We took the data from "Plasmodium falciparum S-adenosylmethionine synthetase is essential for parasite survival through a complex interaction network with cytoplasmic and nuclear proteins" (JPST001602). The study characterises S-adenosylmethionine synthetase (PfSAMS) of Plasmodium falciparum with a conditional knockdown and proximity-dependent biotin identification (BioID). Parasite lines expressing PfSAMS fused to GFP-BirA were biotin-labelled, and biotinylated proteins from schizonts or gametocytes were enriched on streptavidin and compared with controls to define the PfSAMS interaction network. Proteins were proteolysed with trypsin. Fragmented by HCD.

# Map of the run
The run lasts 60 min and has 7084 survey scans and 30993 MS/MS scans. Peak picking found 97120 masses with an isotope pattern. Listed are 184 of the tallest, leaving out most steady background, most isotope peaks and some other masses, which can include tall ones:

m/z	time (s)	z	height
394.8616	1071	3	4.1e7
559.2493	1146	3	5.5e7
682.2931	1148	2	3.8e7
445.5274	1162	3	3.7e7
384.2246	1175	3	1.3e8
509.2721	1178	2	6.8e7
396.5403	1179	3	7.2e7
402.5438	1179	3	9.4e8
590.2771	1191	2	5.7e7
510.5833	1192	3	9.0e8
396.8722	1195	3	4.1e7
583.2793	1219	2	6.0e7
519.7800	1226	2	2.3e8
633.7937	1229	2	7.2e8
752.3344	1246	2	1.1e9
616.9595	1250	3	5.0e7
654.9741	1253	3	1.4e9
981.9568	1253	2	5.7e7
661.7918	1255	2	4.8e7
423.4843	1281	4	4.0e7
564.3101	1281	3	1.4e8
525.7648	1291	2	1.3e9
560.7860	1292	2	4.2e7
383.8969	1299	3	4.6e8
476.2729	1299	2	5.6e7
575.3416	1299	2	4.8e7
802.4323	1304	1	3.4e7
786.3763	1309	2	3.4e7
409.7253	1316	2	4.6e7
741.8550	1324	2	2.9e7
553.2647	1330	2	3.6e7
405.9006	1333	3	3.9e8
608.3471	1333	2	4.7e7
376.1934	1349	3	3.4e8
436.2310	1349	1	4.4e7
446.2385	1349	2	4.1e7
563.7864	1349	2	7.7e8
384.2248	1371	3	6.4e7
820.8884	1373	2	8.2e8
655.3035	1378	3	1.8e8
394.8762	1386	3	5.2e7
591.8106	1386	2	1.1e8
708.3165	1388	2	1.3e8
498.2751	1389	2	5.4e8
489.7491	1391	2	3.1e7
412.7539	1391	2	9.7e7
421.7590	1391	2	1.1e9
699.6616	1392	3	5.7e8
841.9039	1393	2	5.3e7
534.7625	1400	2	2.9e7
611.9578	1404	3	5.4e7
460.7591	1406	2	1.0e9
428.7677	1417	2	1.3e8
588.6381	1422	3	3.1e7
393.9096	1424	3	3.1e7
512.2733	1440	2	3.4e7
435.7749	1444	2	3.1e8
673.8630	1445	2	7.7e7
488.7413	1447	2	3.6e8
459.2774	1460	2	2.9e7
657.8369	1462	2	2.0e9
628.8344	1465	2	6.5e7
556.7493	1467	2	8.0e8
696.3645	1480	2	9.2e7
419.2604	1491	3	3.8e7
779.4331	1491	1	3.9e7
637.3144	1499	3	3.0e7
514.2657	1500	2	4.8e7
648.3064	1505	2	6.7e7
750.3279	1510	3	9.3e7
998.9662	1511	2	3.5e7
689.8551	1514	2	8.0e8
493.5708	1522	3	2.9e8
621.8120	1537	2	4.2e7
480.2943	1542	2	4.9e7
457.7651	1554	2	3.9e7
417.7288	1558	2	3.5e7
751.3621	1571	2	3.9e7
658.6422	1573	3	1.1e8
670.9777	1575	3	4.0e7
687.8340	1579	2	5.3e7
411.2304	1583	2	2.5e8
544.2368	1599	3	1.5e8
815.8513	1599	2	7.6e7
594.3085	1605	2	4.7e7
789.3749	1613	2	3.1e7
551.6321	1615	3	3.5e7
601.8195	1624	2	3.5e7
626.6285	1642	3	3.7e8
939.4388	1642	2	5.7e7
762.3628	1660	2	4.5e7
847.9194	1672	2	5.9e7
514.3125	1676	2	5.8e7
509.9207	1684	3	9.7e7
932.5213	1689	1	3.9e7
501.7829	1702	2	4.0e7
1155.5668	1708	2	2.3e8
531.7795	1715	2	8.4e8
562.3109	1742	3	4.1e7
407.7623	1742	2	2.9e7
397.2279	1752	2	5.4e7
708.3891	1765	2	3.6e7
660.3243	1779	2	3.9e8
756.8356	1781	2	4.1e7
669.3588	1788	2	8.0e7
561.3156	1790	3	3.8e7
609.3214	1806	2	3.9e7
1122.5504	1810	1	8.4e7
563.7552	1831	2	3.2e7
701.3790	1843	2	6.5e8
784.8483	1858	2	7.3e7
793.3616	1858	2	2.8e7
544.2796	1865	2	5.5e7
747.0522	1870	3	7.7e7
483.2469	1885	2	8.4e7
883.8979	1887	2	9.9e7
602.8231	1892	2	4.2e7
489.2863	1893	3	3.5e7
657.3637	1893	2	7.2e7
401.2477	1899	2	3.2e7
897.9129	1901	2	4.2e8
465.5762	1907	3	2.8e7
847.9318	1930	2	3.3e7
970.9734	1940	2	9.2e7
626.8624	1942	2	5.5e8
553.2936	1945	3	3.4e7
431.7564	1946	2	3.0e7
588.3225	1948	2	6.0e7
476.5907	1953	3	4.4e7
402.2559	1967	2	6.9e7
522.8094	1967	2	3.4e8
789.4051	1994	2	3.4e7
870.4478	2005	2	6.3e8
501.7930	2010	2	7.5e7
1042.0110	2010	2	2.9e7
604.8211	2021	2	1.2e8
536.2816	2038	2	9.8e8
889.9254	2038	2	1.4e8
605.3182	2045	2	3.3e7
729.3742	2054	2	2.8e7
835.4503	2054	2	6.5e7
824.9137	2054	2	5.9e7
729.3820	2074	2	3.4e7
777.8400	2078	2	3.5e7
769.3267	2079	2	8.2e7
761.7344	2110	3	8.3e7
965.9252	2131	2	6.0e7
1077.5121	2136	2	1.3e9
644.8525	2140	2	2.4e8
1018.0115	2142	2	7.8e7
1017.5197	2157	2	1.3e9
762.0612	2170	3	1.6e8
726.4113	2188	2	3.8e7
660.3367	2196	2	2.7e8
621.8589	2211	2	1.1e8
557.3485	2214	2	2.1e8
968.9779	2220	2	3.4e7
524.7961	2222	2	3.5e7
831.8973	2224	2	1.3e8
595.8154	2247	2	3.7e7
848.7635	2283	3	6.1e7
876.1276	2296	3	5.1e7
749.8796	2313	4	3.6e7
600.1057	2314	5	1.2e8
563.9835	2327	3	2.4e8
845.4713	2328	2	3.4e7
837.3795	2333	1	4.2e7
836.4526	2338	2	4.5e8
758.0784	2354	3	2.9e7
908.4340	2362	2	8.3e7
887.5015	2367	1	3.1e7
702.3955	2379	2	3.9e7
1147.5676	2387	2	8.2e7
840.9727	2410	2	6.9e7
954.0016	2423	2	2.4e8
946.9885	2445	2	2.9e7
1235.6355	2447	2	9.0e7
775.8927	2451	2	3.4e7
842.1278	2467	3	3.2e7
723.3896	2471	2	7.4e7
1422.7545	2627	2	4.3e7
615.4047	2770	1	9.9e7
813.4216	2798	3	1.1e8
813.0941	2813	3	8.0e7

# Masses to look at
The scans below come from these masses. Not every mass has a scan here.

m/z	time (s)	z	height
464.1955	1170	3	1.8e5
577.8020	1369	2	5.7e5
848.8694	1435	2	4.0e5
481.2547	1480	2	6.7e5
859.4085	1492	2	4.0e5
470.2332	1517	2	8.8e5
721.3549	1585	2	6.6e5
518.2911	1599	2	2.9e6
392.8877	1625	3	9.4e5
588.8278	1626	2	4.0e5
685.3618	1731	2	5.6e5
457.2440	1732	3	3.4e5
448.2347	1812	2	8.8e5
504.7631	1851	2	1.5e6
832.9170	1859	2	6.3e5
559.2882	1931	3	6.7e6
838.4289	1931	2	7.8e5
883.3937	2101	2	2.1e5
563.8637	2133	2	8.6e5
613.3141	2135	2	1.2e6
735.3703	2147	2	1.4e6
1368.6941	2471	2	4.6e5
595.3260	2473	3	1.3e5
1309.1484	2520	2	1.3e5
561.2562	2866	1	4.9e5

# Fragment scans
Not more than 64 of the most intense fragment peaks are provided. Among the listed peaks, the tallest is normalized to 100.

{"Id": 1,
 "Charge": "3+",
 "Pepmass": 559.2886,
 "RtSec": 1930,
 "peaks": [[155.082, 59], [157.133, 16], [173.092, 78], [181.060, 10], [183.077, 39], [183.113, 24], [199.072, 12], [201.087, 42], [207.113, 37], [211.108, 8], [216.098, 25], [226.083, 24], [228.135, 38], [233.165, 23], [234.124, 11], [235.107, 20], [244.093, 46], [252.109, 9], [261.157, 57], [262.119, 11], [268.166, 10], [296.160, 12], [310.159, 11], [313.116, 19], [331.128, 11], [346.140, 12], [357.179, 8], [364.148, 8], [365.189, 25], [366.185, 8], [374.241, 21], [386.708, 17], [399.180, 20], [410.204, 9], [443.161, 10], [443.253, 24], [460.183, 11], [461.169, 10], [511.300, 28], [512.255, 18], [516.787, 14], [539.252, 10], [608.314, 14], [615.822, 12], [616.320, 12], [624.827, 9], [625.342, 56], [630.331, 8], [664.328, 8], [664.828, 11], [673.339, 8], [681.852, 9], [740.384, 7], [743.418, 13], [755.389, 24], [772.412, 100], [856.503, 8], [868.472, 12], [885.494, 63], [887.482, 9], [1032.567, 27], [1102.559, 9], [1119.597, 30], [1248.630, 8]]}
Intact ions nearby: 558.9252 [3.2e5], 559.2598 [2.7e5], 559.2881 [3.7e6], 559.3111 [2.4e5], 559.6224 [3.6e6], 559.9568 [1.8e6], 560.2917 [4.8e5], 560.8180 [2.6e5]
Candidate sequences:
1. EALNESFLFNHLNK 0.99
Marked peaks:
173.092  a2
183.077  b2-18
201.087  b2
207.113  SF-28 internal
216.098  NE-28 internal
226.083  NE-18 internal
228.135  LN internal
234.124  FN-28 internal
235.107  SF internal
244.093  NE internal
252.109  NH internal
261.157  y2
262.119  FN internal
296.160  b3-18
313.116  NES-18 internal
331.128  NES internal
346.140  ESF-18 internal
357.179  LNE internal
364.148  ESF internal
374.241  y3
386.708  y6^2
399.180  FNH internal
410.204  b4-18
443.253  y7^2
511.300  y4
516.787  y8^2
539.252  b5-18
608.314  y5-17
615.822  y10-18^2
616.320  y10-17^2
624.827  y10^2
625.342  y5
673.339  y11-17^2
681.852  y11^2
755.389  y6-17
772.412  y6
868.472  y7-17
885.494  y7
1032.567  y8
1102.559  y9-17
1119.597  y9
1248.630  y10

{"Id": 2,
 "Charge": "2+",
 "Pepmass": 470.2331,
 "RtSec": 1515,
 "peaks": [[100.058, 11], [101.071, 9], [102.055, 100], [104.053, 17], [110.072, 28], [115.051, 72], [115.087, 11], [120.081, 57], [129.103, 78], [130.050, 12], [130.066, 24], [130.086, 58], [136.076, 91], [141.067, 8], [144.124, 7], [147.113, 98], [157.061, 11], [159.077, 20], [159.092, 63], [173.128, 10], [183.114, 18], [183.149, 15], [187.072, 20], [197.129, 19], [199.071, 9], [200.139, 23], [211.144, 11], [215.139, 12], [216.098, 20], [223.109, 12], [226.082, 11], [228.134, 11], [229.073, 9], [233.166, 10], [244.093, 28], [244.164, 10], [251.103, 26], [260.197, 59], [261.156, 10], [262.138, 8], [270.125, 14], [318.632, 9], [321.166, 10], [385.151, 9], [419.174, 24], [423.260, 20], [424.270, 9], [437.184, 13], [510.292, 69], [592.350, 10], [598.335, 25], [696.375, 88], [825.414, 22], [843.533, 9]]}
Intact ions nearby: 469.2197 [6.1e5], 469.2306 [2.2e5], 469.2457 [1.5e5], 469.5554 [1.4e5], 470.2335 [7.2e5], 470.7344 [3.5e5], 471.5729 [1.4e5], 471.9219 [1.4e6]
Candidate sequences:
1. GGEWSYLK 0.95
Marked peaks:
102.055  imm. E
115.051  b2
129.103  y1-18
130.086  y1-17
136.076  imm. Y
147.113  y1
159.077  GE-28 internal
159.092  imm. W
187.072  GE internal
216.098  a3
223.109  SY-28 internal
226.082  b3-18
244.093  b3
251.103  SY internal
260.197  y2
419.174  WSY-18 internal
423.260  y3
437.184  WSY internal
510.292  y4
696.375  y5
825.414  y6

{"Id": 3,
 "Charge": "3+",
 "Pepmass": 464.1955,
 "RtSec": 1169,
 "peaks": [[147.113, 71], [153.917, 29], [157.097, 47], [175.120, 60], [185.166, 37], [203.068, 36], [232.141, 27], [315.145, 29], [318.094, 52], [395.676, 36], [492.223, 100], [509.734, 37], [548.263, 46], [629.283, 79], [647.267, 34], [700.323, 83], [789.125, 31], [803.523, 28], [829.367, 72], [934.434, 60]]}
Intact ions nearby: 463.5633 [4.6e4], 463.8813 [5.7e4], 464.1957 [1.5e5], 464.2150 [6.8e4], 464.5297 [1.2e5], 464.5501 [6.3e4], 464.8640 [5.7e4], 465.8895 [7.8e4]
Candidate sequences:
1. PSDDFEAHMEGR 0.99
Marked peaks:
157.097  a2
175.120  y1
203.068  SD internal
232.141  y2
315.145  y5^2
318.094  SDD internal
492.223  y4
629.283  y5
647.267  y11^2
700.323  y6
829.367  y7

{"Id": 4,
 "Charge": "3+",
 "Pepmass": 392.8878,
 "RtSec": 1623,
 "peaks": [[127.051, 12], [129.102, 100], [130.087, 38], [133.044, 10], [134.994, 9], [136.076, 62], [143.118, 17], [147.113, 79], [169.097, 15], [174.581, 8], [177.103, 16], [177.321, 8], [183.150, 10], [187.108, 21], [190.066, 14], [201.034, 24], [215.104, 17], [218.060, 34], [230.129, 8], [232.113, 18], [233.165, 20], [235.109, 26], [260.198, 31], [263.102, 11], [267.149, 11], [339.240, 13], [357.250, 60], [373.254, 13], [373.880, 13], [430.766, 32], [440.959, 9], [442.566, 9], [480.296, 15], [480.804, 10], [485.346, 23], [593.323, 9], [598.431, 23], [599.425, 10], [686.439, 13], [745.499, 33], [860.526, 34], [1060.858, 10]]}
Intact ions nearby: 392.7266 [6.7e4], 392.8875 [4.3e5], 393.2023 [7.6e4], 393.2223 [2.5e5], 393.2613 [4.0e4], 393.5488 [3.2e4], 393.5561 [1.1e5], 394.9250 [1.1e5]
Candidate sequences:
1. GC[Carbamidomethyl]VDFIKPLK 0.99
Marked peaks:
129.102  y1-18
130.087  y1-17
133.044  imm. C(cam)
147.113  y1
187.108  VD-28 internal
190.066  a2
215.104  VD internal
218.060  b2
235.109  DF-28 internal
260.198  y2
263.102  DF internal
339.240  y3-18
357.250  y3
373.254  y6^2
373.880  y9^3
430.766  y7^2
485.346  y4
598.431  y5
745.499  y6
860.526  y7

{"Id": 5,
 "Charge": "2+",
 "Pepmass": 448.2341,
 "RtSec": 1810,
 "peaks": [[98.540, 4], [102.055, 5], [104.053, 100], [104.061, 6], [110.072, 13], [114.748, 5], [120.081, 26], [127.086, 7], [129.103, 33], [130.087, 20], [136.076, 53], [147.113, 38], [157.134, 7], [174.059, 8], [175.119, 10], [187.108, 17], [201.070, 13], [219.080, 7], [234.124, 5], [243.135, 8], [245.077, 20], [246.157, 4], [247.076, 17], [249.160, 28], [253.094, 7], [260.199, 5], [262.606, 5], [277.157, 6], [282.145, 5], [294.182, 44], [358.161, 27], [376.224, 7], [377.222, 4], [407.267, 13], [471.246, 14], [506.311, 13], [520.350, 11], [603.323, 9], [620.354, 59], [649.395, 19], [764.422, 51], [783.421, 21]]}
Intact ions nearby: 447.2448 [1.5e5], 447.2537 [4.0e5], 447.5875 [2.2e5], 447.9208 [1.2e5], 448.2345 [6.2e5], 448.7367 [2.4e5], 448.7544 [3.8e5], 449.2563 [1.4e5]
Candidate sequences:
1. MDELLFK 0.99
Marked peaks:
102.055  imm. E
104.053  imm. M
120.081  imm. F
129.103  y1-18
130.087  y1-17
147.113  y1
219.080  a2
243.135  EL internal
245.077  DE internal
247.076  b2
277.157  y2-17
294.182  y2
358.161  DEL internal
407.267  y3
471.246  DELL internal
520.350  y4
649.395  y5
764.422  y6

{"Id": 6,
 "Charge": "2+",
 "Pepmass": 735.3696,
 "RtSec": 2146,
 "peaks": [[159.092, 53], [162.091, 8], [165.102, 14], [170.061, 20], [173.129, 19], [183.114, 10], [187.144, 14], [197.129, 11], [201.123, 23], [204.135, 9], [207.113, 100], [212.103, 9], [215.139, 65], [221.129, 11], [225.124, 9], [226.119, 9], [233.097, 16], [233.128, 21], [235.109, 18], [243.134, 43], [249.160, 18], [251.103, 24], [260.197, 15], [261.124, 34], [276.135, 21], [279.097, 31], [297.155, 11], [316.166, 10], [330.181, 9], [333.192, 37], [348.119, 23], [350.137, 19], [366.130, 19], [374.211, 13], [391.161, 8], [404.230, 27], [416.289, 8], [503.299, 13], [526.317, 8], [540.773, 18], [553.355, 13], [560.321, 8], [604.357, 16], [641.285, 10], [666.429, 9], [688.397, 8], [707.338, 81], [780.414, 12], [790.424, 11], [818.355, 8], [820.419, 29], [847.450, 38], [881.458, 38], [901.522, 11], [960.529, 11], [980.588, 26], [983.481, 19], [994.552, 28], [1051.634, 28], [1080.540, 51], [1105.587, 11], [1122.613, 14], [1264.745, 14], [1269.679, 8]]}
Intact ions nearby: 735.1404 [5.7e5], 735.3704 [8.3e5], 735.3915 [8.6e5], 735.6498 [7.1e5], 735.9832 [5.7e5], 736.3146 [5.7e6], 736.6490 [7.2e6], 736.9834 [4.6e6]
Candidate sequences:
1. ELFPYLPNYEGK 0.99
Marked peaks:
204.135  y2
215.139  a2
225.124  b2-18
243.134  b2
374.211  PYL internal
540.773  y9^2
707.338  y6
820.419  y7
983.481  y8
1080.540  y9
Another precursor seems to contribute: SFDVNKPGEDIETLQGGVAGGSILHGVLK [z=4] - b2 235.109, y2 260.197, b3 350.137, y4 416.289, y6 666.429, y10 980.588, y11 1051.634, y14 1264.745

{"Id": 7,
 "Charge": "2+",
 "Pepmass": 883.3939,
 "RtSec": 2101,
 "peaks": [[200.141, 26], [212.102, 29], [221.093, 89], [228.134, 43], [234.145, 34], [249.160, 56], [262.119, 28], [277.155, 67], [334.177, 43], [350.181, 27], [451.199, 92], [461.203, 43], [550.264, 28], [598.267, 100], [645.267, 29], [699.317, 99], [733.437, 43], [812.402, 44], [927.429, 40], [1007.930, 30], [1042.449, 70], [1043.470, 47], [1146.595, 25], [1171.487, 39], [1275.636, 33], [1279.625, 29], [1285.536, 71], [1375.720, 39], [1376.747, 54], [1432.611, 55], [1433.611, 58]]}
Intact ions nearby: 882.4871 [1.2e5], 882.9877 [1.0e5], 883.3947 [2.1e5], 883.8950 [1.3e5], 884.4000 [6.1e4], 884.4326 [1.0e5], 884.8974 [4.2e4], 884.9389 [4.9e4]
Candidate sequences:
1. YGIFNEDDLTFGC[Carbamidomethyl]SK 0.99
Marked peaks:
221.093  b2
234.145  y2
262.119  FN internal
334.177  b3
451.199  y4
598.267  y5
699.317  y6
812.402  y7
927.429  y8
1042.449  y9
1171.487  y10
1285.536  y11
1432.611  y12
1433.611  y12 iso1

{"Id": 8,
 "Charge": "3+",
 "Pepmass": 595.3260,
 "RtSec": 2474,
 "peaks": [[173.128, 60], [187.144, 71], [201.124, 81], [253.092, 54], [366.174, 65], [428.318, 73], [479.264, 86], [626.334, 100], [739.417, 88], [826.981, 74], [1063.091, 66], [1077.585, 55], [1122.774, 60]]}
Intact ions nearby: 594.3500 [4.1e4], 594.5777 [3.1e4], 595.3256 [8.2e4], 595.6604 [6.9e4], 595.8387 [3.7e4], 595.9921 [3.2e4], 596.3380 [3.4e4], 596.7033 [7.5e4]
Candidate sequences:
1. DHLLFLINNISEDIK 0.90
Marked peaks:
173.128  IS-28 internal
201.124  IS internal
253.092  b2
366.174  b3
479.264  b4
626.334  b5
739.417  b6

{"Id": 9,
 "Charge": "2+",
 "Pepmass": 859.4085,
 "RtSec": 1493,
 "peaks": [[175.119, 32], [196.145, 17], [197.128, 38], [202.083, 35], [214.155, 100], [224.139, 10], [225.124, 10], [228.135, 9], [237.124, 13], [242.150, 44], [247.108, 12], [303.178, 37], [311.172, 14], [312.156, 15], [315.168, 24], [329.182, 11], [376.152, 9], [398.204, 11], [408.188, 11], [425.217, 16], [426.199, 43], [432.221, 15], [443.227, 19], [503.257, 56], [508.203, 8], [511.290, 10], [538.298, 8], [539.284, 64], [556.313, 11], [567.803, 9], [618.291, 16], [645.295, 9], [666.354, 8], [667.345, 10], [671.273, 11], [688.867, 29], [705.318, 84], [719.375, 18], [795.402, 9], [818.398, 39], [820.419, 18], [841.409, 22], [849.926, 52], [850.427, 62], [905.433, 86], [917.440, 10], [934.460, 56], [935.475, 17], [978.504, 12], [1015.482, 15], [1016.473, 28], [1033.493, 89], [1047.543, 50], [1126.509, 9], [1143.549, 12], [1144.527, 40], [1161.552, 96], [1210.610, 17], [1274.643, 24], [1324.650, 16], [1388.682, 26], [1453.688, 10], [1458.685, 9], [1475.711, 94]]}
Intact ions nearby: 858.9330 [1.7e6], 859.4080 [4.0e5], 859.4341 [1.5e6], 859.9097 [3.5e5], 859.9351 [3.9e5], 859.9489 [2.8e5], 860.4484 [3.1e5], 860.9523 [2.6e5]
Candidate sequences:
1. YTENYINTSELQSR 0.99
Marked peaks:
175.119  y1
237.124  a2
247.108  b2-18
376.152  b3-18
508.203  b4
671.273  b5
719.375  y6
820.419  y7
917.440  y8-17
934.460  y8
1047.543  y9
1210.610  y10
1324.650  y11
1453.688  y12
Another precursor seems to contribute: QISNLQQSISDAEQR [z=2] - b2 242.150, y2 303.178, b3 329.182, y3 432.221, b4 443.227, y4 503.257, b5 556.313, y6 705.318, y7 818.398, y8 905.433, y9 1033.493, y10 1161.552, y12 1388.682, y13 1475.711

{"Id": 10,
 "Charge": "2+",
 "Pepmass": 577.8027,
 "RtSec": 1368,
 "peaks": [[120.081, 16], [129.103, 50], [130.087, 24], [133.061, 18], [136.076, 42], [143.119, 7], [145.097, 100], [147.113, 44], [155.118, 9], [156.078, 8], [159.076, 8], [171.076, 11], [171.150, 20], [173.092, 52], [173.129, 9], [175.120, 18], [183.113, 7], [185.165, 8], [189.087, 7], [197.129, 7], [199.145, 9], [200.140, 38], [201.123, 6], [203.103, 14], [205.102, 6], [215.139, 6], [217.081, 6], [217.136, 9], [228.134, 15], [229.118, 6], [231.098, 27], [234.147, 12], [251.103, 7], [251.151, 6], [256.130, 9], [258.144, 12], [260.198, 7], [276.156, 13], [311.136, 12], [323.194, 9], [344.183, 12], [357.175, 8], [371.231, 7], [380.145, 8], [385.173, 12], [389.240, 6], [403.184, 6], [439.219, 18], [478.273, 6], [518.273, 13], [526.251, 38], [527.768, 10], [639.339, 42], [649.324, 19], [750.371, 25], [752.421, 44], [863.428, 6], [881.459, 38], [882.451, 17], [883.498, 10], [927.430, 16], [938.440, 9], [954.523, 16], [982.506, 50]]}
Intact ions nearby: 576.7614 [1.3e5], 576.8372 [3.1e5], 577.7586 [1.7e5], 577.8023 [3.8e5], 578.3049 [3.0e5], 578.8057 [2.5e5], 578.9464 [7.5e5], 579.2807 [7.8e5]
Candidate sequences:
1. TATEIISYEK 0.99
Marked peaks:
129.103  y1-18
130.087  y1-17
136.076  imm. Y
145.097  a2
147.113  y1
173.092  b2
173.129  IS-28 internal
183.113  IS-18 internal
201.123  IS internal
203.103  TE-28 internal
231.098  TE internal
251.103  SY internal
256.130  b3-18
258.144  y2-18
276.156  y2
344.183  TEI internal
380.145  SYE internal
385.173  b4-18
403.184  b4
439.219  y3
518.273  y9-18^2
526.251  y4
639.339  y5
752.421  y6
881.459  y7
982.506  y8

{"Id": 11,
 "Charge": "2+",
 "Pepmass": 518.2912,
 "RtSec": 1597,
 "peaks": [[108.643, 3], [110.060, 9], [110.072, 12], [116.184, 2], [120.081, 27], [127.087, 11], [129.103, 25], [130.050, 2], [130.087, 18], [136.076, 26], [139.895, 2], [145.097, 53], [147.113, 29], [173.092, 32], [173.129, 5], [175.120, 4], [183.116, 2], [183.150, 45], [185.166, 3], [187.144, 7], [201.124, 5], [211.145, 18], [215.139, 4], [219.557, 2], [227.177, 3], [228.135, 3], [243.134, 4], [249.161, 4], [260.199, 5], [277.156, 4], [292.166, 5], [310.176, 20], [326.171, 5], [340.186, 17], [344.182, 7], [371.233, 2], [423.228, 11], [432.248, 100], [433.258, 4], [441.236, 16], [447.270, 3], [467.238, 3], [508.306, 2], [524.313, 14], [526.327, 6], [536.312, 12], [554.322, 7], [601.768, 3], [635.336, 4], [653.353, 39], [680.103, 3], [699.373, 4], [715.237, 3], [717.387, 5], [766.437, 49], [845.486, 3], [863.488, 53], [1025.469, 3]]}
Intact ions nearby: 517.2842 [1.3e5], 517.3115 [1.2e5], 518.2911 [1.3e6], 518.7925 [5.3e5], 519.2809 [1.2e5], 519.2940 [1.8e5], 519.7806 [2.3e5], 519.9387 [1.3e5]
Candidate sequences:
1. ATPLETIYK 0.99
Marked peaks:
129.103  y1-18
130.087  y1-17
136.076  imm. Y
145.097  a2
147.113  y1
173.092  b2
183.150  PL-28 internal
187.144  TI-28 internal
211.145  PL internal
215.139  TI internal
243.134  LE internal
249.161  IY-28 internal
277.156  IY internal
292.166  y2-18
310.176  y2
326.171  LET-18 internal
340.186  PLE internal
344.182  LET internal
432.248  y7^2
441.236  TPLE internal
524.313  y4
554.322  PLETI internal
635.336  y5-18
653.353  y5
717.387  PLETIY internal
766.437  y6
845.486  y7-18
863.488  y7

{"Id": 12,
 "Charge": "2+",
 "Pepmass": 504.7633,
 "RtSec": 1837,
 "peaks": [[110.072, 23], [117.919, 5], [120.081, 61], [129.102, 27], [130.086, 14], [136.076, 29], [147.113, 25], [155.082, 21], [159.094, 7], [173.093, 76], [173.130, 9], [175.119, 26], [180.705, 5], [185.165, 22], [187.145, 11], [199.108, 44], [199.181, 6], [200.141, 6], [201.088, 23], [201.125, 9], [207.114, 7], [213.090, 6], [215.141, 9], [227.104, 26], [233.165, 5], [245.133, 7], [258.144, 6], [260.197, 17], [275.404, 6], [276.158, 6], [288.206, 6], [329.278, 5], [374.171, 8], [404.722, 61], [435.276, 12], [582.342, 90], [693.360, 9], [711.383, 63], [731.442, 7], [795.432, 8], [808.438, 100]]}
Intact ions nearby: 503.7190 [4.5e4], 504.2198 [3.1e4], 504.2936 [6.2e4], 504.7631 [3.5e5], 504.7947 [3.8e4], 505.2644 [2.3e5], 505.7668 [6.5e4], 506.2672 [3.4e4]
Candidate sequences:
1. AEPEFFIR 0.99
Marked peaks:
120.081  imm. F
173.093  a2
175.119  y1
199.108  EP-28 internal
201.088  b2
227.104  EP internal
288.206  y2
374.171  PEF internal
404.722  y6^2
435.276  y3
582.342  y4
711.383  y5
808.438  y6

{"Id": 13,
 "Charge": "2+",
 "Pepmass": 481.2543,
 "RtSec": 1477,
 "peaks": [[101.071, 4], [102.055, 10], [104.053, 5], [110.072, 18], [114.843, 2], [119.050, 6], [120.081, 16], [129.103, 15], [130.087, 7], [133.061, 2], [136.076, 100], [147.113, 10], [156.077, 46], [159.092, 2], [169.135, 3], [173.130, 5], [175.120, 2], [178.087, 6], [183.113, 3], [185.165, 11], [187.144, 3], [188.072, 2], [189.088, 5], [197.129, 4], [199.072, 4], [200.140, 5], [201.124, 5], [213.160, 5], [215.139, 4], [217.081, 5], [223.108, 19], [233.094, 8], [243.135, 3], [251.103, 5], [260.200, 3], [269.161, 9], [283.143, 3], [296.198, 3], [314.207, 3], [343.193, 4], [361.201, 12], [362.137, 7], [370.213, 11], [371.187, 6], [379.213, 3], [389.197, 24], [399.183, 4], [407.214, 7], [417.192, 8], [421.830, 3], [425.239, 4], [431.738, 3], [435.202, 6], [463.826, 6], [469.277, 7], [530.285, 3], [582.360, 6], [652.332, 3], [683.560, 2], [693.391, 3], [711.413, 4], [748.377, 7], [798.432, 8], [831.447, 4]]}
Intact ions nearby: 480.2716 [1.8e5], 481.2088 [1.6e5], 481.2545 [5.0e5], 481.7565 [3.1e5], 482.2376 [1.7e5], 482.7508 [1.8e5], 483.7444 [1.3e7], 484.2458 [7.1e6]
Candidate sequences:
1. YSEIVTIH 0.99
Marked peaks:
102.055  imm. E
110.072  imm. H
136.076  imm. Y
156.077  y1
173.130  VT-28 internal
183.113  VT-18 internal
185.165  IV-28 internal
187.144  TI-28 internal
189.088  SE-28 internal
197.129  TI-18 internal
199.072  SE-18 internal
201.124  VT internal
213.160  IV internal
215.139  TI internal
217.081  SE internal
223.108  a2
233.094  b2-18
243.135  EI internal
251.103  b2
269.161  y2
296.198  IVT-18 internal
314.207  IVT internal
362.137  b3-18
370.213  y3
469.277  y4
582.360  y5
693.391  y6-18
711.413  y6
798.432  y7

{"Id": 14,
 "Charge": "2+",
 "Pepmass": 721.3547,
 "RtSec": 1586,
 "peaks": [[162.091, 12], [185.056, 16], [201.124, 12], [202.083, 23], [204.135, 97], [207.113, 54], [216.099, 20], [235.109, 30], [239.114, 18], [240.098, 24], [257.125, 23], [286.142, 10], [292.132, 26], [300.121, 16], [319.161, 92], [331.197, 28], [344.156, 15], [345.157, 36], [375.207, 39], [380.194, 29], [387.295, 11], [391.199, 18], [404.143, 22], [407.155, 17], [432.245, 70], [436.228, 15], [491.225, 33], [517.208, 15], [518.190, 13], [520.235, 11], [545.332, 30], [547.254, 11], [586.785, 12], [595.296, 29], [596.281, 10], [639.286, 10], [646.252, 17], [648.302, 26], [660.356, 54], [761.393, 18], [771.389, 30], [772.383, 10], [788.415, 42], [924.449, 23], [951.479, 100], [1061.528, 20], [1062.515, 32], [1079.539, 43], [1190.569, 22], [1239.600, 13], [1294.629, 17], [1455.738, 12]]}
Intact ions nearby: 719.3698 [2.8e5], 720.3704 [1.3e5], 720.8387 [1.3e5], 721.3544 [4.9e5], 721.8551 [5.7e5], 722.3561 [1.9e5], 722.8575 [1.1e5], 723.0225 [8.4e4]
Candidate sequences:
1. FSQQYQDIIDGK 0.99
Marked peaks:
204.135  y2
207.113  a2
216.099  SQ internal
235.109  b2
257.125  QQ internal
286.142  IDG internal
292.132  QY internal
319.161  y3
344.156  SQQ internal
345.157  b3-18
407.155  YQD internal
432.245  y4
491.225  b4
545.332  y5
595.296  y10-18^2
660.356  y6
771.389  y7-17
788.415  y7
951.479  y8
1061.528  y9-18
1062.515  y9-17
1079.539  y9
1190.569  y10-17
1294.629  y11
Another precursor seems to contribute: SNSDIYITGDPMK [z=2] - b2 202.083, y3 375.207, b4 404.143, y5 547.254, y6 648.302, y8 924.449, y11 1239.600

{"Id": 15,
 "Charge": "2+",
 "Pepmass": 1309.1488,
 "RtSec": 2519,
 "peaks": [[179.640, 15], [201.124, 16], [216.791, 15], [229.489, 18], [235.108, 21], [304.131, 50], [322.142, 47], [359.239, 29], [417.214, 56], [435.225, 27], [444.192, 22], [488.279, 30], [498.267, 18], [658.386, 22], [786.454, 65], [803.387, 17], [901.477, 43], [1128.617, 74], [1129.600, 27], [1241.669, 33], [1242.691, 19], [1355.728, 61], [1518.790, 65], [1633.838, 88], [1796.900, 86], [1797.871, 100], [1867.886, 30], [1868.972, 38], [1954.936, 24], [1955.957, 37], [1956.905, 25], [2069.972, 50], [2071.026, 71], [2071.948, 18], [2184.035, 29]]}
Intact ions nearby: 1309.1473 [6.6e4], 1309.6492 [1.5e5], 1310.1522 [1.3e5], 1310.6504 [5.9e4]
Candidate sequences:
1. AYSILDSAYDYNLNLDQAVELAR 0.99
Marked peaks:
201.124  SI internal
235.108  b2
304.131  b3-18
322.142  b3
359.239  y3
417.214  b4-18
435.225  b4
488.279  y4
658.386  y6
786.454  y7
803.387  b8-18
901.477  y8
1128.617  y10
1241.669  y11
1355.728  y12
1518.790  y13
1633.838  y14
1796.900  y15
1867.886  y16
1954.936  y17
2069.972  y18

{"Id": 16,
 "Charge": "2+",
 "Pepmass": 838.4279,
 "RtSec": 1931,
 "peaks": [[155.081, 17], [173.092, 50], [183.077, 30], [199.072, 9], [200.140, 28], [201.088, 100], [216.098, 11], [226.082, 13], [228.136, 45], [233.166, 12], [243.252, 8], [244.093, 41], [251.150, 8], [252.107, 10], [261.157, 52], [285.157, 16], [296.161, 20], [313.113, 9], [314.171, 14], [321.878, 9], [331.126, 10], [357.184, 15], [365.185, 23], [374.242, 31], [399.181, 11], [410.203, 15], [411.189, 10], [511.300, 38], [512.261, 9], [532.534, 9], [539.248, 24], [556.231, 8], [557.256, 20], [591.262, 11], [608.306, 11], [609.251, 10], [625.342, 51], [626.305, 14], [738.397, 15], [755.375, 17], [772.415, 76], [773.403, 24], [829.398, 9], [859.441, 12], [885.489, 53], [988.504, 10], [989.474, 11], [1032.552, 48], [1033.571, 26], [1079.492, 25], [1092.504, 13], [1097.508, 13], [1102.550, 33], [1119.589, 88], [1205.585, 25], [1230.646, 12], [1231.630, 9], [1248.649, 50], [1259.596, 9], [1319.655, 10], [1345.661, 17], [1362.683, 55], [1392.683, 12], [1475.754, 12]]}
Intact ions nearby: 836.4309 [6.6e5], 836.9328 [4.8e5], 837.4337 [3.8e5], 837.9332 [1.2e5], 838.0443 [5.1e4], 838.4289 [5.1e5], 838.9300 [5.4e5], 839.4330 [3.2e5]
The same neutral mass as scan 1, in a different charge state and at about the same time. The peaks in common include scan 1's y3, y4, y5, y6, y7, y8, y9 and y10.
Candidate sequences:
1. EALNESFLFNHLNK 0.99
Marked peaks:
173.092  a2
183.077  b2-18
200.140  LN-28 internal
201.088  b2
216.098  NE-28 internal
226.082  NE-18 internal
228.136  LN internal
244.093  NE internal
251.150  HL internal
252.107  NH internal
261.157  y2
296.161  b3-18
313.113  NES-18 internal
314.171  b3
331.126  NES internal
374.242  y3
399.181  FNH internal
410.203  b4-18
411.189  b4-17
511.300  y4
512.261  LFNH internal
539.248  b5-18
557.256  b5
608.306  y5-17
625.342  y5
738.397  y12^2
755.375  y6-17
772.415  y6
885.489  y7
1032.552  y8
1102.550  y9-17
1119.589  y9
1230.646  y10-18
1231.630  y10-17
1248.649  y10
1345.661  y11-17
1362.683  y11
1475.754  y12

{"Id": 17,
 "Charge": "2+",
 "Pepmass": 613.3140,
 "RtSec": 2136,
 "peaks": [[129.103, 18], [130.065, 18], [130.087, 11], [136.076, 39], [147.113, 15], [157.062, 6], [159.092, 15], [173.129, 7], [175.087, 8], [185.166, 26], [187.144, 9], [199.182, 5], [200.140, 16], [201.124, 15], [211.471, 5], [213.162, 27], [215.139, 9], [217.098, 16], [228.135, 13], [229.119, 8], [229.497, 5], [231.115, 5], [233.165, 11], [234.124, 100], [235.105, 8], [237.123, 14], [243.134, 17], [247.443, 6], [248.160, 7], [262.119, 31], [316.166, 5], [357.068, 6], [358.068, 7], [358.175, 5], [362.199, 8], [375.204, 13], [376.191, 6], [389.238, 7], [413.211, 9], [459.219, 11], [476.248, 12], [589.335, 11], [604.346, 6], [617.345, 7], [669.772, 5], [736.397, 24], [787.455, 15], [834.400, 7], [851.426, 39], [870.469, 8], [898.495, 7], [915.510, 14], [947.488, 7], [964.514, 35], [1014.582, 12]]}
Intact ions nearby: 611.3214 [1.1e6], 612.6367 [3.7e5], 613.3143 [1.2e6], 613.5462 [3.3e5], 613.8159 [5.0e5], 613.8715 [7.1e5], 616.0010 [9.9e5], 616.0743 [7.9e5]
Candidate sequences:
1. NFIDFLNNTK 0.99
Marked peaks:
129.103  y1-18
130.087  y1-17
147.113  y1
200.140  LN-28 internal
201.124  ID-28 internal
228.135  LN internal
229.119  ID internal
234.124  a2
248.160  y2
262.119  b2
358.175  b3-17
362.199  y3
375.204  b3
459.219  y4-17
476.248  y4
589.335  y5
736.397  y6
834.400  y7-17
851.426  y7
947.488  y8-17
964.514  y8

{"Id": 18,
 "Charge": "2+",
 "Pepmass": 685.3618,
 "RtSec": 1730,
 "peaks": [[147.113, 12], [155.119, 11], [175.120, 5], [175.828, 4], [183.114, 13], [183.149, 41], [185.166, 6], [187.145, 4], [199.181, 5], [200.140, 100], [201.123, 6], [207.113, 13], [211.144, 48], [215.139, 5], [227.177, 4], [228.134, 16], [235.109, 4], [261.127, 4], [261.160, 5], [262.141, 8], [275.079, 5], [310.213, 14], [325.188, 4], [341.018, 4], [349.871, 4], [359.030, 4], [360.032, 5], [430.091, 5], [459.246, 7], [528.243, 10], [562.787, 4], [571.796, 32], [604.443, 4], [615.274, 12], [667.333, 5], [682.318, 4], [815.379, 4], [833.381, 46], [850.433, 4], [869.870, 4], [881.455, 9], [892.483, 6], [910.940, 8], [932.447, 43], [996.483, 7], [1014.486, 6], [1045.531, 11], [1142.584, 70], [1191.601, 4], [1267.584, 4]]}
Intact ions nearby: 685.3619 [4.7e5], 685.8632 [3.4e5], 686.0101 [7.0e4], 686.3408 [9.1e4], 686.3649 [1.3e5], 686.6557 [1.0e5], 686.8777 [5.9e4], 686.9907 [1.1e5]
Candidate sequences:
1. NIPLVFASHEDK 0.99
Marked peaks:
147.113  y1
183.149  IP-28 internal
200.140  a2
211.144  IP internal
228.134  b2
262.141  y2
310.213  PLV internal
325.188  b3
528.243  y4
562.787  y10-18^2
571.796  y10^2
615.274  y5
833.381  y7
932.447  y8
1045.531  y9
1142.584  y10

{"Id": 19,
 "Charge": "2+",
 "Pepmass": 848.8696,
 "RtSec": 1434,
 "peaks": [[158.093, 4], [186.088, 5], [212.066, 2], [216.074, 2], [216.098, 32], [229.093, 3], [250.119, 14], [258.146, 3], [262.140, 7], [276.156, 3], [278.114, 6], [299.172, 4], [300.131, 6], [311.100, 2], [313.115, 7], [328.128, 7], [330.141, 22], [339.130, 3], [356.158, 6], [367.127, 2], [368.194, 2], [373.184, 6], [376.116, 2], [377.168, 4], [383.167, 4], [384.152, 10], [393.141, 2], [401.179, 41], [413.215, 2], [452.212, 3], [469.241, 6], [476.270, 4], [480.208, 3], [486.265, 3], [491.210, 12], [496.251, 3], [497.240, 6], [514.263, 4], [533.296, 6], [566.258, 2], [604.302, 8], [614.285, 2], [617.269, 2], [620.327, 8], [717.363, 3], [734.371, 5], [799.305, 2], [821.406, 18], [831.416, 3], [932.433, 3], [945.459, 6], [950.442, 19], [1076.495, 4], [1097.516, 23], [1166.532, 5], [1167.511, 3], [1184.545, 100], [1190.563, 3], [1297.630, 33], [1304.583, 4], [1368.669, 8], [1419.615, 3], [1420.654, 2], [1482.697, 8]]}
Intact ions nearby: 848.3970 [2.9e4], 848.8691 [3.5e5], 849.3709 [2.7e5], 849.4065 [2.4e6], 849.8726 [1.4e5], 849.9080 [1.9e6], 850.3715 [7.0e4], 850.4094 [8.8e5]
Candidate sequences:
1. NYDNNMNNIINDDK 0.90
Marked peaks:
250.119  a2
262.140  y2
278.114  b2
376.116  b3-17
377.168  y3
393.141  b3
491.210  y4
604.302  y5
831.416  y7
945.459  y8
1076.495  y9
1190.563  y10
1304.583  y11
1419.615  y12
Another precursor seems to contribute: TNNAISFESNSGSLEK [z=2] - b2 216.098, y2 276.156, b3 330.141, b4 401.179, y4 476.270, b5 514.263, y5 533.296, y6 620.327, y7 734.371, y9 950.442, y10 1097.516, y11 1184.545, y12 1297.630, y13 1368.669, y14 1482.697

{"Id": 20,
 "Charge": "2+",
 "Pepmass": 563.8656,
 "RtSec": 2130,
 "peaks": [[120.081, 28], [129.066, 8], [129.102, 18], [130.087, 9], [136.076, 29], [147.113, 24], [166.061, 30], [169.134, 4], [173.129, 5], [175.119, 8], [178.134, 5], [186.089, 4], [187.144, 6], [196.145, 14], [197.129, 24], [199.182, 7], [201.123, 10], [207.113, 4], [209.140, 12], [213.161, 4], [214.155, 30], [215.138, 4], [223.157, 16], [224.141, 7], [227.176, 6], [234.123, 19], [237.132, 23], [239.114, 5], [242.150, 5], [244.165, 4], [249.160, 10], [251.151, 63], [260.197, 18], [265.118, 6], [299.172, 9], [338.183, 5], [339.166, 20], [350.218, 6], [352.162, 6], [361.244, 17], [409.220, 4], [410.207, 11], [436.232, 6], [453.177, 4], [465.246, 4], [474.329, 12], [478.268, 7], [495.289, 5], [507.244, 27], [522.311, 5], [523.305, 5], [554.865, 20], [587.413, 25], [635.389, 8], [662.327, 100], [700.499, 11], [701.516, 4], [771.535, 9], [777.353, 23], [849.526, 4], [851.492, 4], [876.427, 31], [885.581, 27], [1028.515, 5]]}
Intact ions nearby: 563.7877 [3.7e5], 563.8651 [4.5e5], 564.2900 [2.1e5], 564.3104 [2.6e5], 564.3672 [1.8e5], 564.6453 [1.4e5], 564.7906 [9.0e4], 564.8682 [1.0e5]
Candidate sequences:
1. QINAIIITLK 0.99
Marked peaks:
129.102  y1-18
130.087  y1-17
147.113  y1
214.155  a2
224.141  b2-18
242.150  b2
260.197  y2
299.172  INA internal
338.183  b3-18
339.166  b3-17
361.244  y3
409.220  b4-18
410.207  b4-17
474.329  y4
554.865  prec-18^2
587.413  y5
635.389  b6-18
700.499  y6
771.535  y7
849.526  b8-18
885.581  y8

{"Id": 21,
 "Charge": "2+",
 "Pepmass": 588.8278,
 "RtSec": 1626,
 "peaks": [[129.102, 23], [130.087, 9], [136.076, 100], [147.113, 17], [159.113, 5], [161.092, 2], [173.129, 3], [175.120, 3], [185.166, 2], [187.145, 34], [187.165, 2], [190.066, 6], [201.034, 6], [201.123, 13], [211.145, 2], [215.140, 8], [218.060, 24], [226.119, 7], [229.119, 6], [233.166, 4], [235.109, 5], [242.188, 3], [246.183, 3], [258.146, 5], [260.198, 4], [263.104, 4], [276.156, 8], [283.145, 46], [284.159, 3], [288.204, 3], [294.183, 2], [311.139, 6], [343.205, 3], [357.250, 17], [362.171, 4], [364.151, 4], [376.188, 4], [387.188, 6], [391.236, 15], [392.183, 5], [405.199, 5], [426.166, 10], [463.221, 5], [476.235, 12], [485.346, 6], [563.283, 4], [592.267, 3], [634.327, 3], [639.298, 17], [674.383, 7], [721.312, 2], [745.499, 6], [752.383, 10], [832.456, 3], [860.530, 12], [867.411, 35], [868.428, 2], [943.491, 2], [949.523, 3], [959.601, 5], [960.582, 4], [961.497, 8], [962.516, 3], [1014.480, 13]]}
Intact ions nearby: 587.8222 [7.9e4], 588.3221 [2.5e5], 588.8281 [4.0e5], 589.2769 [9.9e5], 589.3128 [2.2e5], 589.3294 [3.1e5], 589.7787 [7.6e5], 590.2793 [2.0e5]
Same neutral mass as scan 4, in a different charge state and at about the same time. Shared peaks include scan 4's b2, y1, y2, y3, y4, y6 and y7.
Candidate sequences:
1. GC[Carbamidomethyl]VDFIKPLK 0.99
Marked peaks:
129.102  y1-18
130.087  y1-17
147.113  y1
190.066  a2
218.060  b2
242.188  y2-18
260.198  y2
357.250  y3
485.346  y4
745.499  y6
860.530  y7
959.601  y8
Another precursor seems to contribute: YFDIYAEEK [z=2] - y2 276.156, b2 311.139, y3 405.199, b3 426.166, y4 476.235, y5 639.298, y6 752.383, y7 867.411, y8 1014.480

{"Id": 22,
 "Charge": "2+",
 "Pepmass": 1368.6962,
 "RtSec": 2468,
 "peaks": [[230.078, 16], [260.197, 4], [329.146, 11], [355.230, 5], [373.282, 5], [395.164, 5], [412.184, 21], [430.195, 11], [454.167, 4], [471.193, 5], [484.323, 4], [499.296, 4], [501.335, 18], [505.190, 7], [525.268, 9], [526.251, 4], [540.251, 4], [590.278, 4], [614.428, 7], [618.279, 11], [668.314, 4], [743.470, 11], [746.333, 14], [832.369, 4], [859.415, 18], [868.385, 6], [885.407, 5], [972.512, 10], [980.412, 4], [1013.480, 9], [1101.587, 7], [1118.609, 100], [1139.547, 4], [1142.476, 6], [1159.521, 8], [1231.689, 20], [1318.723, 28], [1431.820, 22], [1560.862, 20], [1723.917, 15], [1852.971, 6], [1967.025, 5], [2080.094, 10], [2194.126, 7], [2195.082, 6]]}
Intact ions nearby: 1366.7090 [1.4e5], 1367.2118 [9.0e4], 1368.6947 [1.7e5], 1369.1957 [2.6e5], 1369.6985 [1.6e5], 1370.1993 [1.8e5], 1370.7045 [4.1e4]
Candidate sequences:
1. DNVTLNNNQYELSLPYDEIQLIK 0.99
Marked peaks:
230.078  b2
260.197  y2
329.146  b3
373.282  y3
412.184  b4-18
430.195  b4
471.193  NNNQ internal
501.335  y4
505.190  PYDE internal
525.268  b5-18
526.251  b5-17
614.428  y5
618.279  PYDEI internal
743.470  y6
746.333  PYDEIQ internal
868.385  b8-17
885.407  b8
1013.480  b9
1101.587  y9-17
1118.609  y9
1159.521  b10-17
1231.689  y10
1318.723  y11
1431.820  y12
1560.862  y13
1723.917  y14
2080.094  y17
2194.126  y18

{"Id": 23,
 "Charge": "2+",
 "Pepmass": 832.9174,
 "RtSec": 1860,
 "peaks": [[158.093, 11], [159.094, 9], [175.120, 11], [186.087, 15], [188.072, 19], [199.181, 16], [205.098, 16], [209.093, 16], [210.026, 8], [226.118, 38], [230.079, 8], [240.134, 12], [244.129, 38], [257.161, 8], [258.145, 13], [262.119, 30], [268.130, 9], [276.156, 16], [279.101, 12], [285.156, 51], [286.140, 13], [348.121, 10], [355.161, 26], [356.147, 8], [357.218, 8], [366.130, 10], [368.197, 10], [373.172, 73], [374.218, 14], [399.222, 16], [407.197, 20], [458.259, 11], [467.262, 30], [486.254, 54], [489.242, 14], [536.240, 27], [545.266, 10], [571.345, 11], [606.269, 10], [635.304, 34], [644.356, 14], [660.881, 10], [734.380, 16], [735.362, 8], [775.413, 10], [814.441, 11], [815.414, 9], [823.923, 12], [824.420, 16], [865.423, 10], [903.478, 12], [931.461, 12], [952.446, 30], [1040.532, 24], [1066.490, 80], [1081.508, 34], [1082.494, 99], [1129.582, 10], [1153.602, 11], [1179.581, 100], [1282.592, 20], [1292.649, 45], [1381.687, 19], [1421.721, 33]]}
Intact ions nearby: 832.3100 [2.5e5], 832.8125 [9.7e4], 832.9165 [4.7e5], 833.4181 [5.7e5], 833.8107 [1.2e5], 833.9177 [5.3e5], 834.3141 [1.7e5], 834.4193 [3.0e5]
Candidate sequences:
1. DKEIINSMVVEMEK 0.99
Marked peaks:
226.118  b2-18
244.129  b2
258.145  y2-18
276.156  y2
355.161  b3-18
356.147  b3-17
373.172  b3
407.197  y3
458.259  a4
486.254  b4
536.240  y4
635.304  y5
734.380  y6
775.413  y13^2
823.923  prec-18^2
824.420  prec-18^2 iso1
865.423  y7
931.461  b8
952.446  y8
1066.490  y9
1129.582  b10
1179.581  y10
1292.649  y11
1421.721  y12
Another precursor seems to contribute: NAVVTVPAYFNDAQR [z=2] - y1 175.120, b2 186.087, b3 285.156, y3 374.218, y4 489.242, y9 1081.508

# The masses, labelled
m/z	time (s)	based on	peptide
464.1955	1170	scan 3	PSDDFEAHMEGR
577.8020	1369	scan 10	TATEIISYEK
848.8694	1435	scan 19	NYDNNMNNIINDDK
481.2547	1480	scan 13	YSEIVTIH
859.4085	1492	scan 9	YTENYINTSELQSR
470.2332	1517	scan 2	GGEWSYLK
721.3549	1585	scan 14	FSQQYQDIIDGK
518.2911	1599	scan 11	ATPLETIYK
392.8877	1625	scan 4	GC[Carbamidomethyl]VDFIKPLK
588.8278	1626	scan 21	GC[Carbamidomethyl]VDFIKPLK
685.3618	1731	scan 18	NIPLVFASHEDK
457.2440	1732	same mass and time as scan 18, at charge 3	NIPLVFASHEDK
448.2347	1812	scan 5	MDELLFK
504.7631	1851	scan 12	AEPEFFIR
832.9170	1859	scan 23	DKEIINSMVVEMEK
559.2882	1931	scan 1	EALNESFLFNHLNK
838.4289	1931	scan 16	EALNESFLFNHLNK
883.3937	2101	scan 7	YGIFNEDDLTFGC[Carbamidomethyl]SK
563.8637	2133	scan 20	QINAIIITLK
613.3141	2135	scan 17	NFIDFLNNTK
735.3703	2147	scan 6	ELFPYLPNYEGK
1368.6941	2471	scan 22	DNVTLNNNQYELSLPYDEIQLIK
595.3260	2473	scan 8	DHLLFLINNISEDIK
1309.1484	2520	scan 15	AYSILDSAYDYNLNLDQAVELAR
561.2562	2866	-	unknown